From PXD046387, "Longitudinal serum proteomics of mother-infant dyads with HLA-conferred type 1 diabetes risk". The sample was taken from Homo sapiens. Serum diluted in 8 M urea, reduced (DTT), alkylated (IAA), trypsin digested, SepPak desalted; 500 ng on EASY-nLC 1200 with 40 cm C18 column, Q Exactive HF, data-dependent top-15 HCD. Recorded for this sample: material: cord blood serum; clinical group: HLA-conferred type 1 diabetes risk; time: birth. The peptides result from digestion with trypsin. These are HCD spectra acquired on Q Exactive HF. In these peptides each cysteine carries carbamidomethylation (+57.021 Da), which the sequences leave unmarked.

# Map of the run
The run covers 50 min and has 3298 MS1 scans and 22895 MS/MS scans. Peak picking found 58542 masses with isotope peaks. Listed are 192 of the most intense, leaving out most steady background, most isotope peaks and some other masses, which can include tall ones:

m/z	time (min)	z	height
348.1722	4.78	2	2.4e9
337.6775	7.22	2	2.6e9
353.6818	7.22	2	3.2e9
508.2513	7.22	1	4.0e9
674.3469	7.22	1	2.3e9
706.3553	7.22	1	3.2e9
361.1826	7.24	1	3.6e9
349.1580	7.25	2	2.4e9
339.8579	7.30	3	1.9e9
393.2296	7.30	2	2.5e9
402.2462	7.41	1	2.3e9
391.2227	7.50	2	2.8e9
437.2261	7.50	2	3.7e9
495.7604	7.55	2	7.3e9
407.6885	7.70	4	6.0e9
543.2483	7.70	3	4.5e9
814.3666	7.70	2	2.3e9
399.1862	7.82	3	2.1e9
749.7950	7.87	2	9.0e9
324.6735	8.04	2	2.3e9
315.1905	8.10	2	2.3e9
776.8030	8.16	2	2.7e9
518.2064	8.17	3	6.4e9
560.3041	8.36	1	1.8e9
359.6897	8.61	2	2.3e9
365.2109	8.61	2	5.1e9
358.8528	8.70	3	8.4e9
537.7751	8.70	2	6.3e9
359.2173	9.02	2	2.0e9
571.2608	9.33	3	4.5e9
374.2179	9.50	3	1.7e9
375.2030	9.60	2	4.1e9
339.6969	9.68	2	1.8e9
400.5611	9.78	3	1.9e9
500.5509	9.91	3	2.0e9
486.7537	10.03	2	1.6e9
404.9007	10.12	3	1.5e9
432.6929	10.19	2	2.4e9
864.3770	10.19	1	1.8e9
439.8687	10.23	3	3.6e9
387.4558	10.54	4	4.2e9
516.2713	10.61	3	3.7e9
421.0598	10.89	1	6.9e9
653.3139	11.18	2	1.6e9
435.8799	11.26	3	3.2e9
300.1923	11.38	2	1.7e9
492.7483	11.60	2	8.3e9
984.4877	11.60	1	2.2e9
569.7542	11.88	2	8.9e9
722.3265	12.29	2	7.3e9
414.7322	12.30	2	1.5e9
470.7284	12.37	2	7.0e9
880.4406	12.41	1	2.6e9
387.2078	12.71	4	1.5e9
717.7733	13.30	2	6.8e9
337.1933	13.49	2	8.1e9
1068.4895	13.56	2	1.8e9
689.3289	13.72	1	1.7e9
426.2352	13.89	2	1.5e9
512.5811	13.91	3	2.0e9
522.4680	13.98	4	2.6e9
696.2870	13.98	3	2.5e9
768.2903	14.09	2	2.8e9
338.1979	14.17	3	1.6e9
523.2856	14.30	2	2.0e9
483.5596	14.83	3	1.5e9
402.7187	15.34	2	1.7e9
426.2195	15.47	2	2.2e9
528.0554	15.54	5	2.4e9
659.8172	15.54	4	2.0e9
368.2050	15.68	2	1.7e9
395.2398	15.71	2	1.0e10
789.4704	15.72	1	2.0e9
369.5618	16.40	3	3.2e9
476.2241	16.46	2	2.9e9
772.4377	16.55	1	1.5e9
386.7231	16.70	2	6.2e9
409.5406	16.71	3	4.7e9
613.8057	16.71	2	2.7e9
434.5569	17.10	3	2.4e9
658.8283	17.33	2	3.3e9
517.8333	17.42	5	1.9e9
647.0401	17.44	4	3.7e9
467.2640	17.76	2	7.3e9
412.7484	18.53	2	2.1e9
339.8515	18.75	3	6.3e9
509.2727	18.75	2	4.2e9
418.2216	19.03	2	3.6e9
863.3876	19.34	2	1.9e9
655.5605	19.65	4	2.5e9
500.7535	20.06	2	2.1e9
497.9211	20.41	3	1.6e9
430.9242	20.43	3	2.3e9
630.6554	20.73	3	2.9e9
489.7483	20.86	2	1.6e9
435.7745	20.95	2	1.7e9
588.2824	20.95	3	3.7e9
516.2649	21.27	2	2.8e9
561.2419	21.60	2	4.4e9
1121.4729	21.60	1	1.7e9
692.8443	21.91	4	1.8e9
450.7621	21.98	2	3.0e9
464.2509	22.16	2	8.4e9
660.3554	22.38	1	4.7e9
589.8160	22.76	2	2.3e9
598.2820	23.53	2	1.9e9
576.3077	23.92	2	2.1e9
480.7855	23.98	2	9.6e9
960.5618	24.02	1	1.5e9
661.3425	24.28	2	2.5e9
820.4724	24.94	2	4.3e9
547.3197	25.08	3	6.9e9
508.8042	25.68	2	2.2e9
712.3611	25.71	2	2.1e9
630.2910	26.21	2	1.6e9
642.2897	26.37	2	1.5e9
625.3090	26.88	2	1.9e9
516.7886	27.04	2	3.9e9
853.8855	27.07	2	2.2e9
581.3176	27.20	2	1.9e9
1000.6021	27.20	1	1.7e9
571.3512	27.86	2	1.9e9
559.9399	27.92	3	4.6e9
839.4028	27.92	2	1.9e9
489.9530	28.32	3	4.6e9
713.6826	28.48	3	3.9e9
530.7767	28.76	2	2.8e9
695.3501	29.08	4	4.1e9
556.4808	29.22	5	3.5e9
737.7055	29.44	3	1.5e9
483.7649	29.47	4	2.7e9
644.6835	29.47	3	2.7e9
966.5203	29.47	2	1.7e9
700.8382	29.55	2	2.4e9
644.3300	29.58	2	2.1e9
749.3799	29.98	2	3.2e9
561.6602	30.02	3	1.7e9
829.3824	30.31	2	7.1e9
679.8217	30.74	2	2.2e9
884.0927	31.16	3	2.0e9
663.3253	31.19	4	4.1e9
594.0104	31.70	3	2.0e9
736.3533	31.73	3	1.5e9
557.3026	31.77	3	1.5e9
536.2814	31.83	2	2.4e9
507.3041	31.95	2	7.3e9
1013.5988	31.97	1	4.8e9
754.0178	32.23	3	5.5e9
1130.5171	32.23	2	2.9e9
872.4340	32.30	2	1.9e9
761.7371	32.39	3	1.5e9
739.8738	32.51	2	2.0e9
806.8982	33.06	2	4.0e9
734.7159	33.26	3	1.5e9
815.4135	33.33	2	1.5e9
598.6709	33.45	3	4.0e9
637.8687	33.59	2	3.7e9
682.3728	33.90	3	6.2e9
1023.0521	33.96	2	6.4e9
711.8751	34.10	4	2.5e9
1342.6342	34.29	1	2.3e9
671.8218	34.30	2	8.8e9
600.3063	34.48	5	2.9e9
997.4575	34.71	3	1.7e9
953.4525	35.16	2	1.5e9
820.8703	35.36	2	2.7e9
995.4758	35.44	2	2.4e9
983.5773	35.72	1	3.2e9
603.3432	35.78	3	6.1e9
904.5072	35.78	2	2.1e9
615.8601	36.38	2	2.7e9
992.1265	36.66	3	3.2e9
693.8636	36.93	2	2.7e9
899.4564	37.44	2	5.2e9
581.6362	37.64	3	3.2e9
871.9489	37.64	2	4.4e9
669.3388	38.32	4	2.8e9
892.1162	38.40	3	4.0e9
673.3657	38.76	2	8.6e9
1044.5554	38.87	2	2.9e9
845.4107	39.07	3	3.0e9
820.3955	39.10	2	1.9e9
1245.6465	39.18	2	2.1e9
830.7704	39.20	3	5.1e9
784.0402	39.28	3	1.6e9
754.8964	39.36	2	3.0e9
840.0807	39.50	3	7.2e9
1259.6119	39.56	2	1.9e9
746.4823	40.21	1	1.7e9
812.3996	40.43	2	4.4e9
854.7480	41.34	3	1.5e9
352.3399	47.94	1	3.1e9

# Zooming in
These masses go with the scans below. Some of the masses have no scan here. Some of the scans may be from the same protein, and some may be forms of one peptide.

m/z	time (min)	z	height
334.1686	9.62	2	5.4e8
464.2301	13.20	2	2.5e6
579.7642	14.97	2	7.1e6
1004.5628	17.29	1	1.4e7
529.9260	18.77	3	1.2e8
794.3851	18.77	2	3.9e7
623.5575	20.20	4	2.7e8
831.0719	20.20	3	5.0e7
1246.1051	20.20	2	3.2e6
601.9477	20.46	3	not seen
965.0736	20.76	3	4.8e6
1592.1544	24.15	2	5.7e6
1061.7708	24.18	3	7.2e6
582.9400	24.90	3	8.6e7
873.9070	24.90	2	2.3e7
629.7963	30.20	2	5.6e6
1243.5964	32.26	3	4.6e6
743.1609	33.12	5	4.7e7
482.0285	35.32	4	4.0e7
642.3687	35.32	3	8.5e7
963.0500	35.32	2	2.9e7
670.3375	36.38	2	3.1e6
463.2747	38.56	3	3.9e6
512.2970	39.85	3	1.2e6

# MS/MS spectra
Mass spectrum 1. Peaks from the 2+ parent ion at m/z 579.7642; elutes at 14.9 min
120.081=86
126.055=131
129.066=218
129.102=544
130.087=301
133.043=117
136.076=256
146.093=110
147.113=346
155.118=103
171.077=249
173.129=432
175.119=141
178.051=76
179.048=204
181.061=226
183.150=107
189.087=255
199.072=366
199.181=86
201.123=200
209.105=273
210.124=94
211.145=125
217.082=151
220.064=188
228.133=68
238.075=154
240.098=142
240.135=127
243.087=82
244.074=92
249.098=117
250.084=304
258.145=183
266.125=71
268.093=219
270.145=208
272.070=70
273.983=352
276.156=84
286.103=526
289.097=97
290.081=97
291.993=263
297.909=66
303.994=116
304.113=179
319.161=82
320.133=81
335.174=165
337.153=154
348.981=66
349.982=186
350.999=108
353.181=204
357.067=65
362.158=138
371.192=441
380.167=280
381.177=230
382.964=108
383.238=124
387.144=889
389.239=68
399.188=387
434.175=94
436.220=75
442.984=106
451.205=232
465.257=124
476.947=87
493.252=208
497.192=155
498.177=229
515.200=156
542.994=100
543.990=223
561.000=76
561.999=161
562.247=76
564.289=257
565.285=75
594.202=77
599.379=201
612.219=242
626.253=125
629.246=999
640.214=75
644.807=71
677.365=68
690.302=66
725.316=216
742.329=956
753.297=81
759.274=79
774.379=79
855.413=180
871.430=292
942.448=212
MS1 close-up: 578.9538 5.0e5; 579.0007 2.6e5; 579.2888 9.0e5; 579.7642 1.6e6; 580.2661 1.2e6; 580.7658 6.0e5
First choice: ESSLLNQHAC
Conf.: confident
Other possibilities: none
What each peak is:
y1 +C: 179.048
y2 +A: 250.084
y3 +H: 387.144
y4 +Q: 515.200
y5 +N: 629.246
y6 +L: 742.329
y7 +L: 855.413
y8 +S: 942.448
b2 +ES: 217.082
b3 +S: 304.113
y4-H2O: 497.192
y4-NH3: 498.177
y5-NH3: 612.219
b2-H2O: 199.072
b3-H2O: 286.103
b4-H2O: 399.188
a2: 189.087
int. NQH: 380.167
int. NQHA: 451.205
int. LNQH: 493.252
imm C(cam): 133.043

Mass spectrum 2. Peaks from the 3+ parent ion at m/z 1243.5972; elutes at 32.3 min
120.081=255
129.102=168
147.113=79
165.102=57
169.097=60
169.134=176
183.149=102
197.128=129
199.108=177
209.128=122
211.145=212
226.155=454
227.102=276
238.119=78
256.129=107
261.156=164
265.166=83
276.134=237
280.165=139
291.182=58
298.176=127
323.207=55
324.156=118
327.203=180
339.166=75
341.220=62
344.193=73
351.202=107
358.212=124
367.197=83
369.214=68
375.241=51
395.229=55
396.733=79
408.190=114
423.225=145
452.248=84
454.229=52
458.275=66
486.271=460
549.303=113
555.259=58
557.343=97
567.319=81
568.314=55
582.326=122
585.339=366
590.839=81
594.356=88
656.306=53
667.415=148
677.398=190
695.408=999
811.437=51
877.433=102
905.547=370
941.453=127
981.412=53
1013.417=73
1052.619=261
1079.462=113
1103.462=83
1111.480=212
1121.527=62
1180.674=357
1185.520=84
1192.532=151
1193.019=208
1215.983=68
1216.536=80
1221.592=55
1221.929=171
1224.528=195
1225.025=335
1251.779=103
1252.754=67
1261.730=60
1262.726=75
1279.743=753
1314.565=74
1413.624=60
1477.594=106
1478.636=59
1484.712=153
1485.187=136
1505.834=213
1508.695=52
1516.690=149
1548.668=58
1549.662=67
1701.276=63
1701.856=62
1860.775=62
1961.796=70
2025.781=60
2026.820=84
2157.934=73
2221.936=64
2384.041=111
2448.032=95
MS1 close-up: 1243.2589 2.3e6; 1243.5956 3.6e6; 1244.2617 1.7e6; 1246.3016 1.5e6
First choice: KPTPASIPLFQVPEPVTSCEAYEEDRETFM(+15.99)NK at M+2
Conf.: confident
Other possibilities: none
What each peak is:
y1 +K: 147.113
y2 +N: 261.156
y3 +M(+15.99): 408.190
y4 +F: 555.259
y5 +T: 656.306
y7 +RE: 941.453
y9 +ED: 1185.520
y10 +E: 1314.565
y12 +AY: 1548.668
y16²⁺: 1013.417
y18 +PV: 2221.936
y18²⁺: 1111.480
y20 +PE: 2448.032
y20²⁺: 1224.528
y25²⁺: 1516.690
b2 +KP: 226.155
b3 +T: 327.203
b6 +PAS: 582.326
b7 +I: 695.408
b8²⁺ +P: 396.733
b9 +L: 905.547
b10 +F: 1052.619
b11 +Q: 1180.674
b11²⁺: 590.839
b12 +V: 1279.743
b14 +PE: 1505.834
y1-H2O: 129.102
y3-CH4SO: 344.193
y9-CH4SO: 1121.527
y11-CH4SO: 1413.624
y15-CH4SO: 1860.775
y16-CH4SO²⁺: 981.412
y18-CH4SO: 2157.934
y20-CH4SO: 2384.041
b2-NH3: 209.128
b7-H2O: 677.398
b12-H2O: 1261.730
b12-NH3: 1262.726
a7: 667.415
parent-CH4SO³⁺: 1221.592
int. PA: 169.097
int. VP-CO: 169.134
int. IP-CO: 183.149
int. VP: 197.128
int. PT: 199.108
int. IP: 211.145
int. PE: 227.102
int. PAS-H2O: 238.119
int. PAS: 256.129
int. FQ: 276.134
int. SIP-H2O: 280.165
int. SIP: 298.176
int. PEP: 324.156
int. PLF: 358.212
int. PTPA: 367.197
int. PASI: 369.214
int. VPEP: 423.225
int. QVPE: 454.229
int. PLFQ: 486.271
int. PLFQV: 585.339
imm F: 120.081
parent-CH4SO³⁺ 13C: 1221.929
y20²⁺ 13C: 1225.025
y12 13C: 1549.662

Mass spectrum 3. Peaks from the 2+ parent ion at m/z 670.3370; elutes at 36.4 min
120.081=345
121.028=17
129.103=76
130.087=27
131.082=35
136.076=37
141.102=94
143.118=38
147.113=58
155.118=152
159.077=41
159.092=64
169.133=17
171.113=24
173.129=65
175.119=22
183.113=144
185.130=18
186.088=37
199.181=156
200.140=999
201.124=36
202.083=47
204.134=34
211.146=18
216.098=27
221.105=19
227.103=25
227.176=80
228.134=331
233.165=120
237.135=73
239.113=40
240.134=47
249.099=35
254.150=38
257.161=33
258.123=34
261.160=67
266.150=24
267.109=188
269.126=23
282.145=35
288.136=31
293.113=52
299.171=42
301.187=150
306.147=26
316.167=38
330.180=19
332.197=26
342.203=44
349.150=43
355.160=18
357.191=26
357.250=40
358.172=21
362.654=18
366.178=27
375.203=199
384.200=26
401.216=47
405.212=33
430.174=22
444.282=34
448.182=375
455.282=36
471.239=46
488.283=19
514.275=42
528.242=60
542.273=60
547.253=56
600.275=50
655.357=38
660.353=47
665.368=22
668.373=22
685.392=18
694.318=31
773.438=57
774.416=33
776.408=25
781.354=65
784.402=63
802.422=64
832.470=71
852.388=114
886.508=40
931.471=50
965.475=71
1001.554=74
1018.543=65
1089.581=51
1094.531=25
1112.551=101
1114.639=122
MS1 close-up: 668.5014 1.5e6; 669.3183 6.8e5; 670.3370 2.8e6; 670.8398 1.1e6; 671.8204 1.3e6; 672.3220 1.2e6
First choice: NIFLASFVHEY
Conf.: confident
Other possibilities: none
What each peak is:
y3 +HEY: 448.182
y4 +V: 547.253
y5 +F: 694.318
y6 +S: 781.354
y7 +A: 852.388
y8 +L: 965.475
y9 +F: 1112.551
b2 +NI: 228.134
b3 +F: 375.203
b4 +L: 488.283
y2-H2O: 293.113
y3-H2O: 430.174
y9-H2O: 1094.531
b3-H2O: 357.191
b3-NH3: 358.172
b7-NH3: 776.408
a2: 200.140
int. AS-CO: 131.082
int. AS: 159.077
int. LA: 185.130
int. IF-CO: 233.165
int. VH: 237.135
int. HE-CO: 239.113
int. HE-H2O: 249.099
int. IF: 261.160
int. HE: 267.109
int. ASF-H2O: 288.136
int. ASF: 306.147
int. FLA: 332.197
int. VHE: 366.178
int. FVH: 384.200
int. ASFV: 405.212
imm F: 120.081
imm Y: 136.076

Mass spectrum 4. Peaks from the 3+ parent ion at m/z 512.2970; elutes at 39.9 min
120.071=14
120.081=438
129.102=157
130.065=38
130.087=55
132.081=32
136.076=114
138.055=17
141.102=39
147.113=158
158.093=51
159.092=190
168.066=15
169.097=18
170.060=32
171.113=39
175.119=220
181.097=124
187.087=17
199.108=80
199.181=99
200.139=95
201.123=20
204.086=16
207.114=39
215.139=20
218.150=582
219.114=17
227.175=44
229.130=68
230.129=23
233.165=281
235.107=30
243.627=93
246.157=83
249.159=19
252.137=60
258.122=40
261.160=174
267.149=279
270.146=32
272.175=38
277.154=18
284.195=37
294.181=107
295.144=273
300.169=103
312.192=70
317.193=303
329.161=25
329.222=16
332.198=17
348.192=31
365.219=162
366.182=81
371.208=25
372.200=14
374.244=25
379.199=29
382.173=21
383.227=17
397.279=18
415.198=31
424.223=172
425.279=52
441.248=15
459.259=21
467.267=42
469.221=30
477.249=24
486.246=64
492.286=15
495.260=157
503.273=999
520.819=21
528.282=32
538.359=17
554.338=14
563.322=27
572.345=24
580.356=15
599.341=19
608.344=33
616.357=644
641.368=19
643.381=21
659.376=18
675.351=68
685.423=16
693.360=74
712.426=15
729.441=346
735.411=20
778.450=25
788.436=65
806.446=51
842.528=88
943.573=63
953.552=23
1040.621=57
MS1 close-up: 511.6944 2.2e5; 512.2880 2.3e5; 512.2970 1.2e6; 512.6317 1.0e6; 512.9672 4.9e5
First choice: FLYAPTILLWAAR
Conf.: confident
Other possibilities: none
What each peak is:
y1 +R: 175.119
y2 +A: 246.157
y3 +A: 317.193
y4 +W: 503.273
y4²⁺: 252.137
y5 +L: 616.357
y6 +L: 729.441
y7 +I: 842.528
y8 +T: 943.573
y9 +P: 1040.621
y9²⁺: 520.819
b2 +FL: 261.160
b3 +Y: 424.223
b4 +A: 495.260
b6 +PT: 693.360
b7 +I: 806.446
y1-NH3: 158.093
y2-NH3: 229.130
y3-NH3: 300.169
y4-NH3: 486.246
y4-NH3²⁺: 243.627
b4-H2O: 477.249
b6-H2O: 675.351
b7-H2O: 788.436
a2: 233.165
a4: 467.267
a7: 778.450
int. AP-CO: 141.102
int. AP: 169.097
int. PT-CO: 171.113
int. PT-H2O: 181.097
int. PT: 199.108
int. IL-CO: 199.181
int. YA-CO: 207.114
int. TI: 215.139
int. IL: 227.175
int. WA-CO: 230.129
int. YA: 235.107
int. LY-CO: 249.159
int. WA: 258.122
int. APT: 270.146
int. LY: 277.154
int. PTI-H2O: 294.181
int. PTI: 312.192
int. WAA: 329.161
int. LYA: 348.192
int. LWA: 371.208
int. APTI: 383.227
int. PTIL: 425.279
int. PTILL: 538.359
imm F: 120.081
imm Y: 136.076
imm W: 159.092

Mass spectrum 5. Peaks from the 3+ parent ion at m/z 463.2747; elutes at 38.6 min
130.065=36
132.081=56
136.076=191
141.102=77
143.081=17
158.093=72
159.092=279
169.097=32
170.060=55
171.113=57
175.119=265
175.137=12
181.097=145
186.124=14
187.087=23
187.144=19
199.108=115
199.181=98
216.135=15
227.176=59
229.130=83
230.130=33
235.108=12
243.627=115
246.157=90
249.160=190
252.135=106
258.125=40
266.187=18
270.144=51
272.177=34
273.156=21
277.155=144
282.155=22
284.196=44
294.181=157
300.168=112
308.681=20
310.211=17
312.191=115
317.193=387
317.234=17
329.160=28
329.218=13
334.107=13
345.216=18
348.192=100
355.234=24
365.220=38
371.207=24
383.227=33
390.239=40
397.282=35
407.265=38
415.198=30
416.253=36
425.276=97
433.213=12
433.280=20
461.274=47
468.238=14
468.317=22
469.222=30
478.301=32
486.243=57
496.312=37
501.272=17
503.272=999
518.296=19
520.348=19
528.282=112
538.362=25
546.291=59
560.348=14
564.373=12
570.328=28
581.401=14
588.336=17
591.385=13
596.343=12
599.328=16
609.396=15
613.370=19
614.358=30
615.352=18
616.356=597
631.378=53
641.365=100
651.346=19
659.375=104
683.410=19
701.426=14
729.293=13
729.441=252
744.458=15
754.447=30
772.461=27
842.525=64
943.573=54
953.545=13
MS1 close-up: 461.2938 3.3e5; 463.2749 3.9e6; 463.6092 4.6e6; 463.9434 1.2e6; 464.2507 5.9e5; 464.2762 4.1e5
Relative to scan 4, this peptide measures about 147.07 Da lighter. Recurring here: that scan's y1, y2, y3, y4, y5, y6, y7 and y8. Shifted by that mass: that scan's b3 to 277.155 (b2 here), b4 to 348.192 (b3 here), b6 to 546.291 (b5 here), b7 to 659.375 (b6 here).
First choice: LYAPTILLWAAR
Conf.: confident
Other possibilities: none
What each peak is:
y1 +R: 175.119
y2 +A: 246.157
y3 +A: 317.193
y4 +W: 503.272
y5 +L: 616.356
y5²⁺: 308.681
y6 +L: 729.441
y6²⁺: 365.220
y7 +I: 842.525
y8 +T: 943.573
b2 +LY: 277.155
b3 +A: 348.192
b5 +PT: 546.291
b6 +I: 659.375
b7 +L: 772.461
y1-NH3: 158.093
y2-NH3: 229.130
y3-NH3: 300.168
y4-NH3: 486.243
y4-NH3²⁺: 243.627
y5-NH3: 599.328
b5-H2O: 528.282
b6-H2O: 641.365
b7-H2O: 754.447
a2: 249.160
a5: 518.296
a6: 631.378
int. AP-CO: 141.102
int. AA: 143.081
int. AP: 169.097
int. PT-CO: 171.113
int. PT-H2O: 181.097
int. PT: 199.108
int. IL-CO: 199.181
int. IL: 227.176
int. WA-CO: 230.130
int. YA: 235.108
int. APT-H2O: 252.135
int. WA: 258.125
int. APT: 270.144
int. PTI-H2O: 294.181
int. PTI: 312.191
int. WAA: 329.160
int. LWA: 371.207
int. APTI: 383.227
int. PTIL: 425.276
int. PTILL: 538.362
imm Y: 136.076
imm W: 159.092

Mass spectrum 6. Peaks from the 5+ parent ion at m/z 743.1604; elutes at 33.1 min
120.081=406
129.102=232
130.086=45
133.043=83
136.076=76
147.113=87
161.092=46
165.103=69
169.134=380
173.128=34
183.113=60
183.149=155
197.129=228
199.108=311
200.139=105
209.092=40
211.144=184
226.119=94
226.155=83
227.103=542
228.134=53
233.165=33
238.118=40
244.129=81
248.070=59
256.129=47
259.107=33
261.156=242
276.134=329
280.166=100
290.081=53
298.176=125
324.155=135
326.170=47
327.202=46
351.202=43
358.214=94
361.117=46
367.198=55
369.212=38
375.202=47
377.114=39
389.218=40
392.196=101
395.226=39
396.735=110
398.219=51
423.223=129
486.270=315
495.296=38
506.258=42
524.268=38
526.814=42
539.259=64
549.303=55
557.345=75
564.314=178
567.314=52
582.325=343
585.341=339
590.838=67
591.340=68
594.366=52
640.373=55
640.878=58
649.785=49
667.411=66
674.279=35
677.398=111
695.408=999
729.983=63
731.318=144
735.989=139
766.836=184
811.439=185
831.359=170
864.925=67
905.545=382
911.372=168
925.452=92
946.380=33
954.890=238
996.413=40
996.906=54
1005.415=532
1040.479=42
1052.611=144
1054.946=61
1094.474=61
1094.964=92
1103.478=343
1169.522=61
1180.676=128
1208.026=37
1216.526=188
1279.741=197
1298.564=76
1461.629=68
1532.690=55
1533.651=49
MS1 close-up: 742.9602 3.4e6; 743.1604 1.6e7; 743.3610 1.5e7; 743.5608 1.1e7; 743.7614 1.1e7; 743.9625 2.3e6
First choice: KPTPASIPLFQVPEPVTSCEAYEEDRETFMNK at M+1
Conf.: confident
Other possibilities: none
What each peak is:
y1 +K: 147.113
y2 +N: 261.156
y3 +M: 392.196
y4 +F: 539.259
y7 +RET: 925.452
y8 +D: 1040.479
y9 +E: 1169.522
y10 +E: 1298.564
y10²⁺: 649.785
y11 +Y: 1461.629
y11²⁺: 731.318
y12²⁺ +A: 766.836
y13²⁺ +E: 831.359
y14²⁺ +C: 911.372
y15²⁺ +S: 954.890
y16²⁺ +T: 1005.415
y17²⁺ +V: 1054.946
y18²⁺ +P: 1103.478
y18³⁺: 735.989
y20²⁺ +PE: 1216.526
b2 +KP: 226.155
b3 +T: 327.202
b5 +PA: 495.296
b6 +S: 582.325
b7 +I: 695.408
b8²⁺ +P: 396.735
b9 +L: 905.545
b10 +F: 1052.611
b10²⁺: 526.814
b11 +Q: 1180.676
b11²⁺: 590.838
b12 +V: 1279.741
b12²⁺: 640.373
y1-H2O: 129.102
y1-NH3: 130.086
y2-NH3: 244.129
y15-NH3²⁺: 946.380
y16-H2O²⁺: 996.413
y16-NH3²⁺: 996.906
y18-H2O²⁺: 1094.474
y18-NH3²⁺: 1094.964
b6-H2O: 564.314
b7-H2O: 677.398
a7: 667.411
int. VP-CO: 169.134
int. IP-CO: 183.149
int. VP: 197.129
int. PT: 199.108
int. QV-CO: 200.139
int. PE-H2O: 209.092
int. IP: 211.144
int. PE: 227.103
int. QV: 228.134
int. PAS-H2O: 238.118
int. SC: 248.070
int. PAS: 256.129
int. FQ: 276.134
int. SIP-H2O: 280.166
int. CE: 290.081
int. SIP: 298.176
int. PEP: 324.155
int. VPE: 326.170
int. PLF: 358.214
int. CEA: 361.117
int. PTPA: 367.198
int. PASI: 369.212
int. FQV: 375.202
int. SCE: 377.114
int. LFQ: 389.218
int. VPEP: 423.223
int. PLFQ: 486.270
int. PEPVT: 524.268
int. PTPASI: 567.314
int. PLFQV: 585.341
int. PVTSCE: 674.279
imm F: 120.081
imm C(cam): 133.043
imm Y: 136.076
b11²⁺ 13C: 591.340
b12²⁺ 13C: 640.878

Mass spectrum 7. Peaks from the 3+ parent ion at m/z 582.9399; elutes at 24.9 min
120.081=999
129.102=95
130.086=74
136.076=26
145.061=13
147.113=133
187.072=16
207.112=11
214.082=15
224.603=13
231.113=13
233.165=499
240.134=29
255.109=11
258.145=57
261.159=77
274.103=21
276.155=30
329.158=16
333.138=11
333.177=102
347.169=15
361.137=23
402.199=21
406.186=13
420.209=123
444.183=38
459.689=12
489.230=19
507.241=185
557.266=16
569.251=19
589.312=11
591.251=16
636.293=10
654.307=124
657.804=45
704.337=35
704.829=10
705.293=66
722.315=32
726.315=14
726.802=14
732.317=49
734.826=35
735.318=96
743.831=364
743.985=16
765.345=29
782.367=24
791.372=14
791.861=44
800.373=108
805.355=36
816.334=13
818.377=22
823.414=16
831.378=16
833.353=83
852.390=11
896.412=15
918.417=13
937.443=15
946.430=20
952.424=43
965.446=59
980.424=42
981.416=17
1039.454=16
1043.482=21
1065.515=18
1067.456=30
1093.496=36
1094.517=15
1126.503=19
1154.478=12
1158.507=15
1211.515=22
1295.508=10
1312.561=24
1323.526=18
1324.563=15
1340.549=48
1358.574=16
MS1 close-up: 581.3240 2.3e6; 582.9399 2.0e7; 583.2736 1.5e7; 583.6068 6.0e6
First choice: FLGDRDFNQFSSGEK
Conf.: confident
Other possibilities: none
What each peak is:
y1 +K: 147.113
y2 +E: 276.155
y3 +G: 333.177
y4 +S: 420.209
y5 +S: 507.241
y6 +F: 654.307
y7 +Q: 782.367
y8 +N: 896.412
y9 +F: 1043.482
y10 +D: 1158.507
y11²⁺ +R: 657.804
y13²⁺ +GD: 743.831
y14²⁺ +L: 800.373
b2 +FL: 261.159
b5 +GDR: 589.312
b6 +D: 704.337
b8 +FN: 965.446
b9 +Q: 1093.496
y1-H2O: 129.102
y1-NH3: 130.086
y2-H2O: 258.145
y4-H2O: 402.199
y5-H2O: 489.230
y6-H2O: 636.293
y7-NH3: 765.345
y13-H2O²⁺: 734.826
y13-NH3²⁺: 735.318
y14-H2O²⁺: 791.372
a2: 233.165
a9: 1065.515
int. SG: 145.061
int. GE: 187.072
int. SGE: 274.103
int. GDR: 329.158
int. SSGE: 361.137
int. GDRD: 444.183
imm F: 120.081

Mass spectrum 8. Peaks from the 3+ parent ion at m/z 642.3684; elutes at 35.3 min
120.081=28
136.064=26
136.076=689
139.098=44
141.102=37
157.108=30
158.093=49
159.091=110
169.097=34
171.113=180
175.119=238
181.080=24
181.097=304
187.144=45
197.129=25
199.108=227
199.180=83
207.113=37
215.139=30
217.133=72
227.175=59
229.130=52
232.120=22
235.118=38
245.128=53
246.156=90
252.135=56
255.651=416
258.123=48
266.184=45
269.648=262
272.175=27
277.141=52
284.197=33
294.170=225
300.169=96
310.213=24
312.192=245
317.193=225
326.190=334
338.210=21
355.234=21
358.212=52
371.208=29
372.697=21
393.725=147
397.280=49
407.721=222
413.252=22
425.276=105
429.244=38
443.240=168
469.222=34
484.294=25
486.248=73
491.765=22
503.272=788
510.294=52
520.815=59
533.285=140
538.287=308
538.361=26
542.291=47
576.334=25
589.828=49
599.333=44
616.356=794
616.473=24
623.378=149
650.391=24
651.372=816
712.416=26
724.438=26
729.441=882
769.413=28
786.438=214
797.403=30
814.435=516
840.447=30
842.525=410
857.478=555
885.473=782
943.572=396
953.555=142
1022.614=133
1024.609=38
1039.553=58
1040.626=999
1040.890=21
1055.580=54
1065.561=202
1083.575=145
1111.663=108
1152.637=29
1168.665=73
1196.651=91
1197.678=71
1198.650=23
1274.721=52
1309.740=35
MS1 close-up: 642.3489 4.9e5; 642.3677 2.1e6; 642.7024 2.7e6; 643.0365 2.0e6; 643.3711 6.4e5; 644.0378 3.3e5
Compared with scan 4, the neutral mass is about 390.21 Da heavier. Recurring here: scan 4's y3, y4, y5, y6, y7, y8, y9 and y9²⁺. Shifted by that mass: that scan's b2 to 651.372 (b5 here), b3 to 814.435 (b6 here), b4 to 885.473 (b7 here), b6 to 1083.575 (b9 here), b7 to 1196.651 (b10 here).
First choice: RHPFLYAPTILLWAAR
Conf.: confident
Other possibilities: none
What each peak is:
y1 +R: 175.119
y2 +A: 246.156
y3 +A: 317.193
y4 +W: 503.272
y5 +L: 616.356
y6 +L: 729.441
y7 +I: 842.525
y8 +T: 943.572
y9 +P: 1040.626
y9²⁺: 520.815
y10 +A: 1111.663
y11 +Y: 1274.721
b2 +RH: 294.170
b4 +PF: 538.287
b4²⁺: 269.648
b5 +L: 651.372
b5²⁺: 326.190
b6 +Y: 814.435
b6²⁺: 407.721
b7 +A: 885.473
b7²⁺: 443.240
b8²⁺ +P: 491.765
b9 +T: 1083.575
b9²⁺: 542.291
b10 +I: 1196.651
b11 +L: 1309.740
y1-H2O: 157.108
y1-NH3: 158.093
y2-NH3: 229.130
y3-NH3: 300.169
y4-NH3: 486.248
y5-NH3: 599.333
y6-NH3: 712.416
y7-NH3²⁺: 413.252
y9-H2O: 1022.614
b2-NH3: 277.141
b6-NH3: 797.403
b9-H2O: 1065.561
b9-H2O²⁺: 533.285
b10-H2O²⁺: 589.828
a4: 510.294
a5: 623.378
a6: 786.438
a7: 857.478
a9: 1055.580
a10: 1168.665
int. AP-CO: 141.102
int. AP: 169.097
int. PT-CO: 171.113
int. PT-H2O: 181.097
int. TI-CO: 187.144
int. TI-H2O: 197.129
int. PT: 199.108
int. IL-CO: 199.180
int. TI: 215.139
int. PF-CO: 217.133
int. IL: 227.175
int. HP: 235.118
int. PF: 245.128
int. WA: 258.123
int. PTI: 312.192
int. PFL: 358.212
int. LWA: 371.208
int. PTIL: 425.276
int. LLWA: 484.294
int. PTILL: 538.361
int. PTILLW: 724.438
imm F: 120.081
imm Y: 136.076
imm W: 159.091

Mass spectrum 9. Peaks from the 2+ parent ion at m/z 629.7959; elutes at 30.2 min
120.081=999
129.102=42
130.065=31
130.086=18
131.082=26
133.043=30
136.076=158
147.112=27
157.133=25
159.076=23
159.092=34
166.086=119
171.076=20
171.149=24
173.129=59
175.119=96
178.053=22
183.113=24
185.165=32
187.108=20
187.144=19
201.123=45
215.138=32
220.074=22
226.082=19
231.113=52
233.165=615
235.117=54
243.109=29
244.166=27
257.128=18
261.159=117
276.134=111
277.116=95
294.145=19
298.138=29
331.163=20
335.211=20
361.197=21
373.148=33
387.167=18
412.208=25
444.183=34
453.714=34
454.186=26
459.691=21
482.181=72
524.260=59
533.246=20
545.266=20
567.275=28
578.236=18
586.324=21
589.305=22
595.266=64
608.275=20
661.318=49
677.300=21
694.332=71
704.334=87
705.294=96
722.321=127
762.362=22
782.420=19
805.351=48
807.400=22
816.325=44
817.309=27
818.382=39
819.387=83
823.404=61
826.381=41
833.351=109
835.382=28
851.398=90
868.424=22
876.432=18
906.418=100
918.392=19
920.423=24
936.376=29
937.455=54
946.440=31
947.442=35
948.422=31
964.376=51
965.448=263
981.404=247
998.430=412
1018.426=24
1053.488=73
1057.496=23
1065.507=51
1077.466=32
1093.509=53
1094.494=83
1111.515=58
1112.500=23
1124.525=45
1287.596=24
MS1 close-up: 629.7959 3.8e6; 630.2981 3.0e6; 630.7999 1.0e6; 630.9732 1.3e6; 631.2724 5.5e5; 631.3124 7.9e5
Against scan 7, the neutral mass is about 488.22 Da lighter. Shared peaks include that scan's b2, b5, b6, b8 and b9. Moved by the same mass: that scan's y6 to 166.086 (y1 here), y7 to 294.145 (y2 here).
First choice: FLGDRDFNQF
Conf.: confident
Other possibilities: none
What each peak is:
y1 +F: 166.086
y2 +Q: 294.145
y6: 826.381
y8 +GD: 998.430
y9 +L: 1111.515
b2 +FL: 261.159
b5 +GDR: 589.305
b6 +D: 704.334
b7 +F: 851.398
b8 +N: 965.448
b9 +Q: 1093.509
y2-H2O: 276.134
y2-NH3: 277.116
y8-NH3: 981.404
y9-NH3: 1094.494
b8-H2O: 947.442
b8-NH3: 948.422
a2: 233.165
a7: 823.404
a8: 937.455
a9: 1065.507
int. NQ: 243.109
int. GDRD: 444.183
int. RDFN: 533.246
imm F: 120.081

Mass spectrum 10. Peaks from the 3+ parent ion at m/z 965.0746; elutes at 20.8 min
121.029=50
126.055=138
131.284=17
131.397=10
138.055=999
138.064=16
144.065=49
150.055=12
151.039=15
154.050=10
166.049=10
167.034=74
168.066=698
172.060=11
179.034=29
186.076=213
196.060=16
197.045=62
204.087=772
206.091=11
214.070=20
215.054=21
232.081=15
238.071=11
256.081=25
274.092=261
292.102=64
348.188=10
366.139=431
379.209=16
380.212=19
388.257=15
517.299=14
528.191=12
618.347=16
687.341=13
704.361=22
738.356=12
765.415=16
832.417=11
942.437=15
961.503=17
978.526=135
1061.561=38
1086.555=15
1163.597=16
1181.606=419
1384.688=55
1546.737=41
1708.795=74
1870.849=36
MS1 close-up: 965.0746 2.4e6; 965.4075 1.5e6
First choice: VN(+1913.68)FTEIQK at M+1
Conf.: probable
Other possibilities: none
What each peak is:
y3 +IQK: 388.257
y4 +E: 517.299
y5 +T: 618.347
y6 +F: 765.415
b6: 704.361
b7 +Q: 832.417
b6-NH3: 687.341
oxonium HexNAc fragment: 138.055
oxonium HexNAc fragment: 144.065
oxonium HexNAc-2H2O: 168.066
oxonium HexNAc-H2O: 186.076
oxonium HexNAc: 204.087
oxonium NeuAc-H2O: 274.092
oxonium NeuAc: 292.102
oxonium HexHexNAc: 366.139
oxonium Hex2HexNAc: 528.191
Y0: 978.526
Y1: 1181.606
Y2: 1384.688
Y3: 1546.737
Y4: 1708.795
Y5: 1870.849

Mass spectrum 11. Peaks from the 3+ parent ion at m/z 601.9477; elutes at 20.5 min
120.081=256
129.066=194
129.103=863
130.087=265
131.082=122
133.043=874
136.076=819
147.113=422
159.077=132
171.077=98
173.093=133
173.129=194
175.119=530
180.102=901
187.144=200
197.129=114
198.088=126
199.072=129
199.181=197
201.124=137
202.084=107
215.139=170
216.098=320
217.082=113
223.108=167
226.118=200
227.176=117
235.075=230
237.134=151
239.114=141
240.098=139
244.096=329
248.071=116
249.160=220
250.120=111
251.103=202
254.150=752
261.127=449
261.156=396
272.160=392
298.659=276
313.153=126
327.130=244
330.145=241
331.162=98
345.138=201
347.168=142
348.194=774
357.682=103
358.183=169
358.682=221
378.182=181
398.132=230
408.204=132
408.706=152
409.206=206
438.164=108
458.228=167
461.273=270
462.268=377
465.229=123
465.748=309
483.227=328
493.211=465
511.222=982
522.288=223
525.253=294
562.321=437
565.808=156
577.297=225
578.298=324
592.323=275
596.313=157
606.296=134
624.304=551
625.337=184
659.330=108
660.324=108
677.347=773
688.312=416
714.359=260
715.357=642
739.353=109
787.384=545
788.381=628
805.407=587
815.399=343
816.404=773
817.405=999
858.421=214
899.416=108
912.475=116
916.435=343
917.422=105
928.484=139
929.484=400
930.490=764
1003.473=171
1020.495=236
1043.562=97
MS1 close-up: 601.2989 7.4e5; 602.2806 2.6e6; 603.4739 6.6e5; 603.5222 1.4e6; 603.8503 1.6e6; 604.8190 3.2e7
First choice: IM(+15.99)SYICSQQDTLSNK
Conf.: confident
Other possibilities: none
What each peak is:
y1 +K: 147.113
y2 +N: 261.156
y2²⁺: 131.082
y4 +LS: 461.273
y5 +T: 562.321
y6 +D: 677.347
y7 +Q: 805.407
y9 +SQ: 1020.495
b2 +IM(+15.99): 261.127
b4 +SY: 511.222
b5 +I: 624.304
y1-H2O: 129.103
y1-NH3: 130.087
y3-NH3: 331.162
y6-NH3: 660.324
y7-NH3: 788.381
y8-NH3: 916.435
y8-H2O²⁺: 458.228
y9-NH3: 1003.473
b2-CH4SO: 197.129
b3-H2O: 330.145
b4-H2O: 493.211
b5-H2O: 606.296
a4: 483.227
a5: 596.313
int. QDT-H2O: 327.130
int. QDT: 345.138
imm C(cam): 133.043
imm Y: 136.076

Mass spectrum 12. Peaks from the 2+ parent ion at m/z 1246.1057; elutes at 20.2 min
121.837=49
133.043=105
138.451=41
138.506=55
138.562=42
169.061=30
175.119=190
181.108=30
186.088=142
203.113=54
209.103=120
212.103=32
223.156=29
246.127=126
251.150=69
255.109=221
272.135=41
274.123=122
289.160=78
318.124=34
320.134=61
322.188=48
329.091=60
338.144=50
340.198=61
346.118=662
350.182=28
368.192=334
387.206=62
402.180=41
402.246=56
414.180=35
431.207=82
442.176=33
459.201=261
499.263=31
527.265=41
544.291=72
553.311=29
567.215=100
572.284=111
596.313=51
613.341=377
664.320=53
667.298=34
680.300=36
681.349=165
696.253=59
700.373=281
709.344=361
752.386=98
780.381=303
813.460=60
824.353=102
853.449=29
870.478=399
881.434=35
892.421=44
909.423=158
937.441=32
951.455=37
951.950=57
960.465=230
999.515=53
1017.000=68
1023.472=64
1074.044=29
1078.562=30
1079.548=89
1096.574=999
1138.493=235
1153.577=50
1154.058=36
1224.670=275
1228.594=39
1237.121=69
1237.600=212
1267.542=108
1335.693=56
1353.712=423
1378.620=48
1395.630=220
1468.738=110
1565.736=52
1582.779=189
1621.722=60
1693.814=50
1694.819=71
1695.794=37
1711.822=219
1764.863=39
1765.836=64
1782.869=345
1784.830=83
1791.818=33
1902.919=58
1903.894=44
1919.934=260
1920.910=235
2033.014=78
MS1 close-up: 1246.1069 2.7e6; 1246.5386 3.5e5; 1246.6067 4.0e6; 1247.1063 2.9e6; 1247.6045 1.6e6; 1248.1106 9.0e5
First choice: GQCIIHAENDEKPEGLSPNLNR
Conf.: confident
Other possibilities: none
What each peak is:
y1 +R: 175.119
y2 +N: 289.160
y3 +L: 402.246
y5 +PN: 613.341
y6 +S: 700.373
y7 +L: 813.460
y8 +G: 870.478
y9 +E: 999.515
y10 +P: 1096.574
y11 +K: 1224.670
y12 +E: 1353.712
y13 +D: 1468.738
y14 +N: 1582.779
y15 +E: 1711.822
y16 +A: 1782.869
y17 +H: 1919.934
y17²⁺: 960.465
y18 +I: 2033.014
y18²⁺: 1017.000
b2 +GQ: 186.088
b3 +C: 346.118
b4 +I: 459.201
b5 +I: 572.284
b6 +H: 709.344
b7 +A: 780.381
b8 +E: 909.423
b9 +N: 1023.472
b10 +D: 1138.493
b11 +E: 1267.542
b12 +K: 1395.630
b14 +PE: 1621.722
b16 +GL: 1791.818
y2-NH3: 272.135
y4-NH3: 499.263
y5-NH3: 596.313
y8-NH3: 853.449
y10-H2O: 1078.562
y10-NH3: 1079.548
y12-H2O: 1335.693
y15-H2O: 1693.814
y16-H2O: 1764.863
y16-NH3: 1765.836
y17-H2O²⁺: 951.455
y17-NH3²⁺: 951.950
b2-NH3: 169.061
b3-NH3: 329.091
b4-NH3: 442.176
a3: 318.124
a4: 431.207
a5: 544.291
a6: 681.349
a7: 752.386
a8: 881.434
parent-NH3²⁺: 1237.600
int. HA-CO: 181.108
int. HA: 209.103
int. PN: 212.103
int. IH-CO: 223.156
int. CI-CO: 246.127
int. IH: 251.150
int. CI: 274.123
int. HAE-H2O: 320.134
int. IHA: 322.188
int. HAE: 338.144
int. CII: 387.206
int. QCI: 402.180
imm C(cam): 133.043
y15-H2O 13C: 1694.819

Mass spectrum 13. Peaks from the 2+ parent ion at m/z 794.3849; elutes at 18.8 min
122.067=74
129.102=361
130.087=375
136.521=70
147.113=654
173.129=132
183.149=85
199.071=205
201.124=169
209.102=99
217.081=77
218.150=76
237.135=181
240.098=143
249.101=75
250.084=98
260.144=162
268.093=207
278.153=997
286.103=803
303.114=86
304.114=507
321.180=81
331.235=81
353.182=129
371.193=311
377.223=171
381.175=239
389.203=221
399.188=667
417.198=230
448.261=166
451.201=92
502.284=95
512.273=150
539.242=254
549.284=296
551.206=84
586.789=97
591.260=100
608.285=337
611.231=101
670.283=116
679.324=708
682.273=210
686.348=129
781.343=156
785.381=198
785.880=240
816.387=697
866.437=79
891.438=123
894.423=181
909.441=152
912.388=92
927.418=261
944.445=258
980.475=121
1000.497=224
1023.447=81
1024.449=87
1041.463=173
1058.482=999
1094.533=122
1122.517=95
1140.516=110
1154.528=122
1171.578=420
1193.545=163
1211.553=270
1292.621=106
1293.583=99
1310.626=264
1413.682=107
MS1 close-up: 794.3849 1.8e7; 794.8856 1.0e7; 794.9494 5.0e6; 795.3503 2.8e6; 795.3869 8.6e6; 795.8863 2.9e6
Against scan 1, this peptide measures about 429.24 Da heavier. Recurring here: scan 1's b2 and b3. Shifted by that mass: scan 1's y1 to 608.285 (y5 here), y2 to 679.324 (y6 here), y3 to 816.387 (y7 here), y4 to 944.445 (y8 here), y5 to 1058.482 (y9 here).
First choice: ESSLLNQHACAVMK
Conf.: confident
Other possibilities: none
What each peak is:
y1 +K: 147.113
y2 +M: 278.153
y3 +V: 377.223
y4 +A: 448.261
y5 +C: 608.285
y6 +A: 679.324
y7 +H: 816.387
y8 +Q: 944.445
y9 +N: 1058.482
y10 +L: 1171.578
y12²⁺ +SL: 686.348
b2 +ES: 217.081
b3 +S: 304.114
b4 +L: 417.198
b8: 909.441
b9 +A: 980.475
b10 +C: 1140.516
b11 +A: 1211.553
b12 +V: 1310.626
y1-H2O: 129.102
y1-NH3: 130.087
y2-H2O: 260.144
y5-NH3: 591.260
y8-NH3: 927.418
y9-NH3: 1041.463
y10-NH3: 1154.528
b2-H2O: 199.071
b3-H2O: 286.103
b4-H2O: 399.188
b5-H2O: 512.273
b8-H2O: 891.438
b10-H2O: 1122.517
b11-H2O: 1193.545
b12-H2O: 1292.621
b12-NH3: 1293.583
a4: 389.203
parent-H2O²⁺: 785.381
parent-NH3²⁺: 785.880
int. SL-CO: 173.129
int. SL: 201.124
int. HA: 209.102
int. ACA: 303.114

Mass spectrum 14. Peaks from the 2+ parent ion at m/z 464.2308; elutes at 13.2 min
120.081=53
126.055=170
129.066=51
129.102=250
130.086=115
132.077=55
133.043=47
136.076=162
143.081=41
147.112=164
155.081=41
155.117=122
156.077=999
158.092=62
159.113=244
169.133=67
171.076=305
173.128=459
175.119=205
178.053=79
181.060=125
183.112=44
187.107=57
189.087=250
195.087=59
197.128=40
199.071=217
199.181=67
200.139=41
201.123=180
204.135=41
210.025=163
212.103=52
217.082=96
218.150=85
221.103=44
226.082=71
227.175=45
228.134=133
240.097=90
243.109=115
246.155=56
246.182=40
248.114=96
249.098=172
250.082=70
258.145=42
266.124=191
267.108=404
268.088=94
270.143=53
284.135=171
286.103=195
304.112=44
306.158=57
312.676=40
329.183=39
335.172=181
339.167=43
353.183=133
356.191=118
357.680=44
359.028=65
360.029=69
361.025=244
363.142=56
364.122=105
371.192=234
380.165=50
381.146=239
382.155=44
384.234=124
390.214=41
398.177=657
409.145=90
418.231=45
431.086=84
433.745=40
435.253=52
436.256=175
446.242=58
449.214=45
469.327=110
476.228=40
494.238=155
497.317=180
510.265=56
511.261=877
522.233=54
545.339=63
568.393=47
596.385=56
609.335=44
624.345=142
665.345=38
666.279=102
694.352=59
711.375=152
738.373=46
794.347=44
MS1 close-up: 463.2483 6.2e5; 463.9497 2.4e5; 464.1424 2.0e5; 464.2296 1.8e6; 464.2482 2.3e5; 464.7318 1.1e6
Compared with scan 1, the neutral mass is about 231.07 Da lighter. Recurring here: scan 1's b2 and b3. Moved by the same mass: scan 1's y3 to 156.077 (y1 here), y4 to 284.135 (y2 here), y5 to 398.177 (y3 here), y6 to 511.261 (y4 here), y7 to 624.345 (y5 here).
First choice: ESSLLNQH
Conf.: confident
Other possibilities: none
What each peak is:
y1 +H: 156.077
y2 +Q: 284.135
y3 +N: 398.177
y4 +L: 511.261
y5 +L: 624.345
y5²⁺: 312.676
y6 +S: 711.375
y6²⁺: 356.191
b2 +ES: 217.082
b3 +S: 304.112
y2-H2O: 266.124
y2-NH3: 267.108
y3-H2O: 380.165
y4-NH3: 494.238
y6-NH3: 694.352
b2-H2O: 199.071
b3-H2O: 286.103
a2: 189.087

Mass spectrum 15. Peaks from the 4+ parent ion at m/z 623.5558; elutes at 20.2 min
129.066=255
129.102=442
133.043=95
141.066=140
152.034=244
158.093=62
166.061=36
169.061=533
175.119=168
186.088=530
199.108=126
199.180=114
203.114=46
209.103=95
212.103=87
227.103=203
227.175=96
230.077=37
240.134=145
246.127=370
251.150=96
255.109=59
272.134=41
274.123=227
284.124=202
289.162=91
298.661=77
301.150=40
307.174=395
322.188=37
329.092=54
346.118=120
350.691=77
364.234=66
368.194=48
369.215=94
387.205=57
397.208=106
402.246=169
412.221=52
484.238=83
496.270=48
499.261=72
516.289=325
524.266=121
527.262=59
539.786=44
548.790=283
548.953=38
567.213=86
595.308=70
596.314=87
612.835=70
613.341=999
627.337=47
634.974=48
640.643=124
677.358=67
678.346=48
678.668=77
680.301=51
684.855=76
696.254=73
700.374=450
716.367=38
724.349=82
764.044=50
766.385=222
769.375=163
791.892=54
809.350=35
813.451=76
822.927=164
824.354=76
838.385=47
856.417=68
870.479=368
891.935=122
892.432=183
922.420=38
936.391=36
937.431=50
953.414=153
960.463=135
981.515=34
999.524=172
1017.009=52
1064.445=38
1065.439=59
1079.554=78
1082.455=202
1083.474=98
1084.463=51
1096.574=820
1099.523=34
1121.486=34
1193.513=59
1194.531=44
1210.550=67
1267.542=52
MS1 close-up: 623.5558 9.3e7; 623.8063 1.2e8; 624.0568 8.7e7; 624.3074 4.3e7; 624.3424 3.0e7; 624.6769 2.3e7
Same neutral mass as scan 12, at another charge and at about the same time. Recurring here: scan 12's y5, y6, y7, y8, y9, y10, y17²⁺ and y18²⁺.
First choice: GQCIIHAENDEKPEGLSPNLNR
Conf.: confident
Other possibilities: none
What each peak is:
y1 +R: 175.119
y2 +N: 289.162
y3 +L: 402.246
y4 +N: 516.289
y5 +P: 613.341
y5²⁺: 307.174
y6 +S: 700.374
y6²⁺: 350.691
y7 +L: 813.451
y8 +G: 870.479
y9 +E: 999.524
y10 +P: 1096.574
y10²⁺: 548.790
y11²⁺ +K: 612.835
y12²⁺ +E: 677.358
y14²⁺ +ND: 791.892
y15²⁺ +E: 856.417
y16²⁺ +A: 891.935
y17²⁺ +H: 960.463
y17³⁺: 640.643
y18²⁺ +I: 1017.009
y18³⁺: 678.346
y20³⁺ +CI: 769.375
b2 +GQ: 186.088
b3 +C: 346.118
b11: 1267.542
y2-NH3: 272.134
y4-NH3: 499.261
y5-NH3: 596.314
y5-NH3²⁺: 298.661
y9-H2O: 981.515
y10-NH3: 1079.554
y10-H2O²⁺: 539.786
b2-NH3: 169.061
b3-NH3: 329.092
a2: 158.093
int. PE-CO: 199.108
int. II-CO: 199.180
int. HA: 209.103
int. PN: 212.103
int. PE: 227.103
int. II: 227.175
int. ND: 230.077
int. CI-CO: 246.127
int. IH: 251.150
int. CI: 274.123
int. PEG: 284.124
int. IHA: 322.188
int. IIH: 364.234
int. CII: 387.205
int. PEGL: 397.208
int. KPEG: 412.221
int. EKPE: 484.238
int. CIIH: 524.266
imm C(cam): 133.043
y16²⁺ 13C: 892.432

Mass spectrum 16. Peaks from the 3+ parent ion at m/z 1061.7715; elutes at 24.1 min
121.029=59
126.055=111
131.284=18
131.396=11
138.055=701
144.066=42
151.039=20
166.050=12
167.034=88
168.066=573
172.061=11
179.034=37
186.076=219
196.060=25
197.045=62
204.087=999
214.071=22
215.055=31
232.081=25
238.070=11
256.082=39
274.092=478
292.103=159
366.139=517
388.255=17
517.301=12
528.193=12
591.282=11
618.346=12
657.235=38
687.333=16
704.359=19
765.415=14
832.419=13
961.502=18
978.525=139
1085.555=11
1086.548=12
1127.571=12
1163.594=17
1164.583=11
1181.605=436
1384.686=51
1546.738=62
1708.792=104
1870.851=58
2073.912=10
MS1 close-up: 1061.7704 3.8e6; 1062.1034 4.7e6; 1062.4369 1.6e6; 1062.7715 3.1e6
First choice: VN(+2204.77)FTEIQK
Conf.: probable
Other possibilities: none
What each peak is:
y3 +IQK: 388.255
y4 +E: 517.301
y5 +T: 618.346
y6 +F: 765.415
b5: 591.282
b6 +I: 704.359
b7 +Q: 832.419
b6-NH3: 687.333
oxonium HexNAc fragment: 138.055
oxonium HexNAc fragment: 144.066
oxonium HexNAc-2H2O: 168.066
oxonium HexNAc-H2O: 186.076
oxonium HexNAc: 204.087
oxonium NeuAc-H2O: 274.092
oxonium NeuAc: 292.103
oxonium HexHexNAc: 366.139
oxonium Hex2HexNAc: 528.193
oxonium HexHexNAcNeuAc: 657.235
Y0: 978.525
Y1: 1181.605
Y2: 1384.686
Y3: 1546.738
Y4: 1708.792
Y5: 1870.851

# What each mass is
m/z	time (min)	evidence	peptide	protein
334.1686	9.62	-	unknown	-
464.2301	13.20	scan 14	ESSLLNQH	AFP
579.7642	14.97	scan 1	ESSLLNQHAC	AFP
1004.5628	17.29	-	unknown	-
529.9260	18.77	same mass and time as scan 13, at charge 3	ESSLLNQHACAVMK	AFP
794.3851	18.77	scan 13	ESSLLNQHACAVMK	AFP
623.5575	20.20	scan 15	GQCIIHAENDEKPEGLSPNLNR	AFP
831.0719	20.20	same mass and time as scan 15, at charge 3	GQCIIHAENDEKPEGLSPNLNR	AFP
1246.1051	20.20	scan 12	GQCIIHAENDEKPEGLSPNLNR	AFP
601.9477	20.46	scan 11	IM(+15.99)SYICSQQDTLSNK	AFP
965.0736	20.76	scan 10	VN(+1913.68)FTEIQK at M+1	AFP
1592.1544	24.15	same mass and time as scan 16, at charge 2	VN(+2204.77)FTEIQK	AFP
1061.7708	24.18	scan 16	VN(+2204.77)FTEIQK	AFP
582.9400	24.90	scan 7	FLGDRDFNQFSSGEK	AFP
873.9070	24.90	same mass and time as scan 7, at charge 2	FLGDRDFNQFSSGEK	AFP
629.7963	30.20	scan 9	FLGDRDFNQF	AFP
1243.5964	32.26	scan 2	KPTPASIPLFQVPEPVTSCEAYEEDRETFM(+15.99)NK at M+2	AFP
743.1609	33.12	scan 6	KPTPASIPLFQVPEPVTSCEAYEEDRETFMNK at M+1	AFP
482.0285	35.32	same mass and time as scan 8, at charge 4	RHPFLYAPTILLWAAR	AFP
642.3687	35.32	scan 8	RHPFLYAPTILLWAAR	AFP
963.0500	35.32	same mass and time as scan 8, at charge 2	RHPFLYAPTILLWAAR	AFP
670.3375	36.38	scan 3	NIFLASFVHEY	AFP
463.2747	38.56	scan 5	LYAPTILLWAAR	AFP
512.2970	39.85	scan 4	FLYAPTILLWAAR	AFP

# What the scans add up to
- Scans 1, 2, 3, 4, 5, 6, 7, 8, 9, 10, 11, 12, 13, 14, 15 and 16: 13 peptides of Alpha-fetoprotein (AFP, P02771). These scans cover residues 130-161, 169-184, 215-228, 250-257, 284-298 and 311-358 of its 609 residues.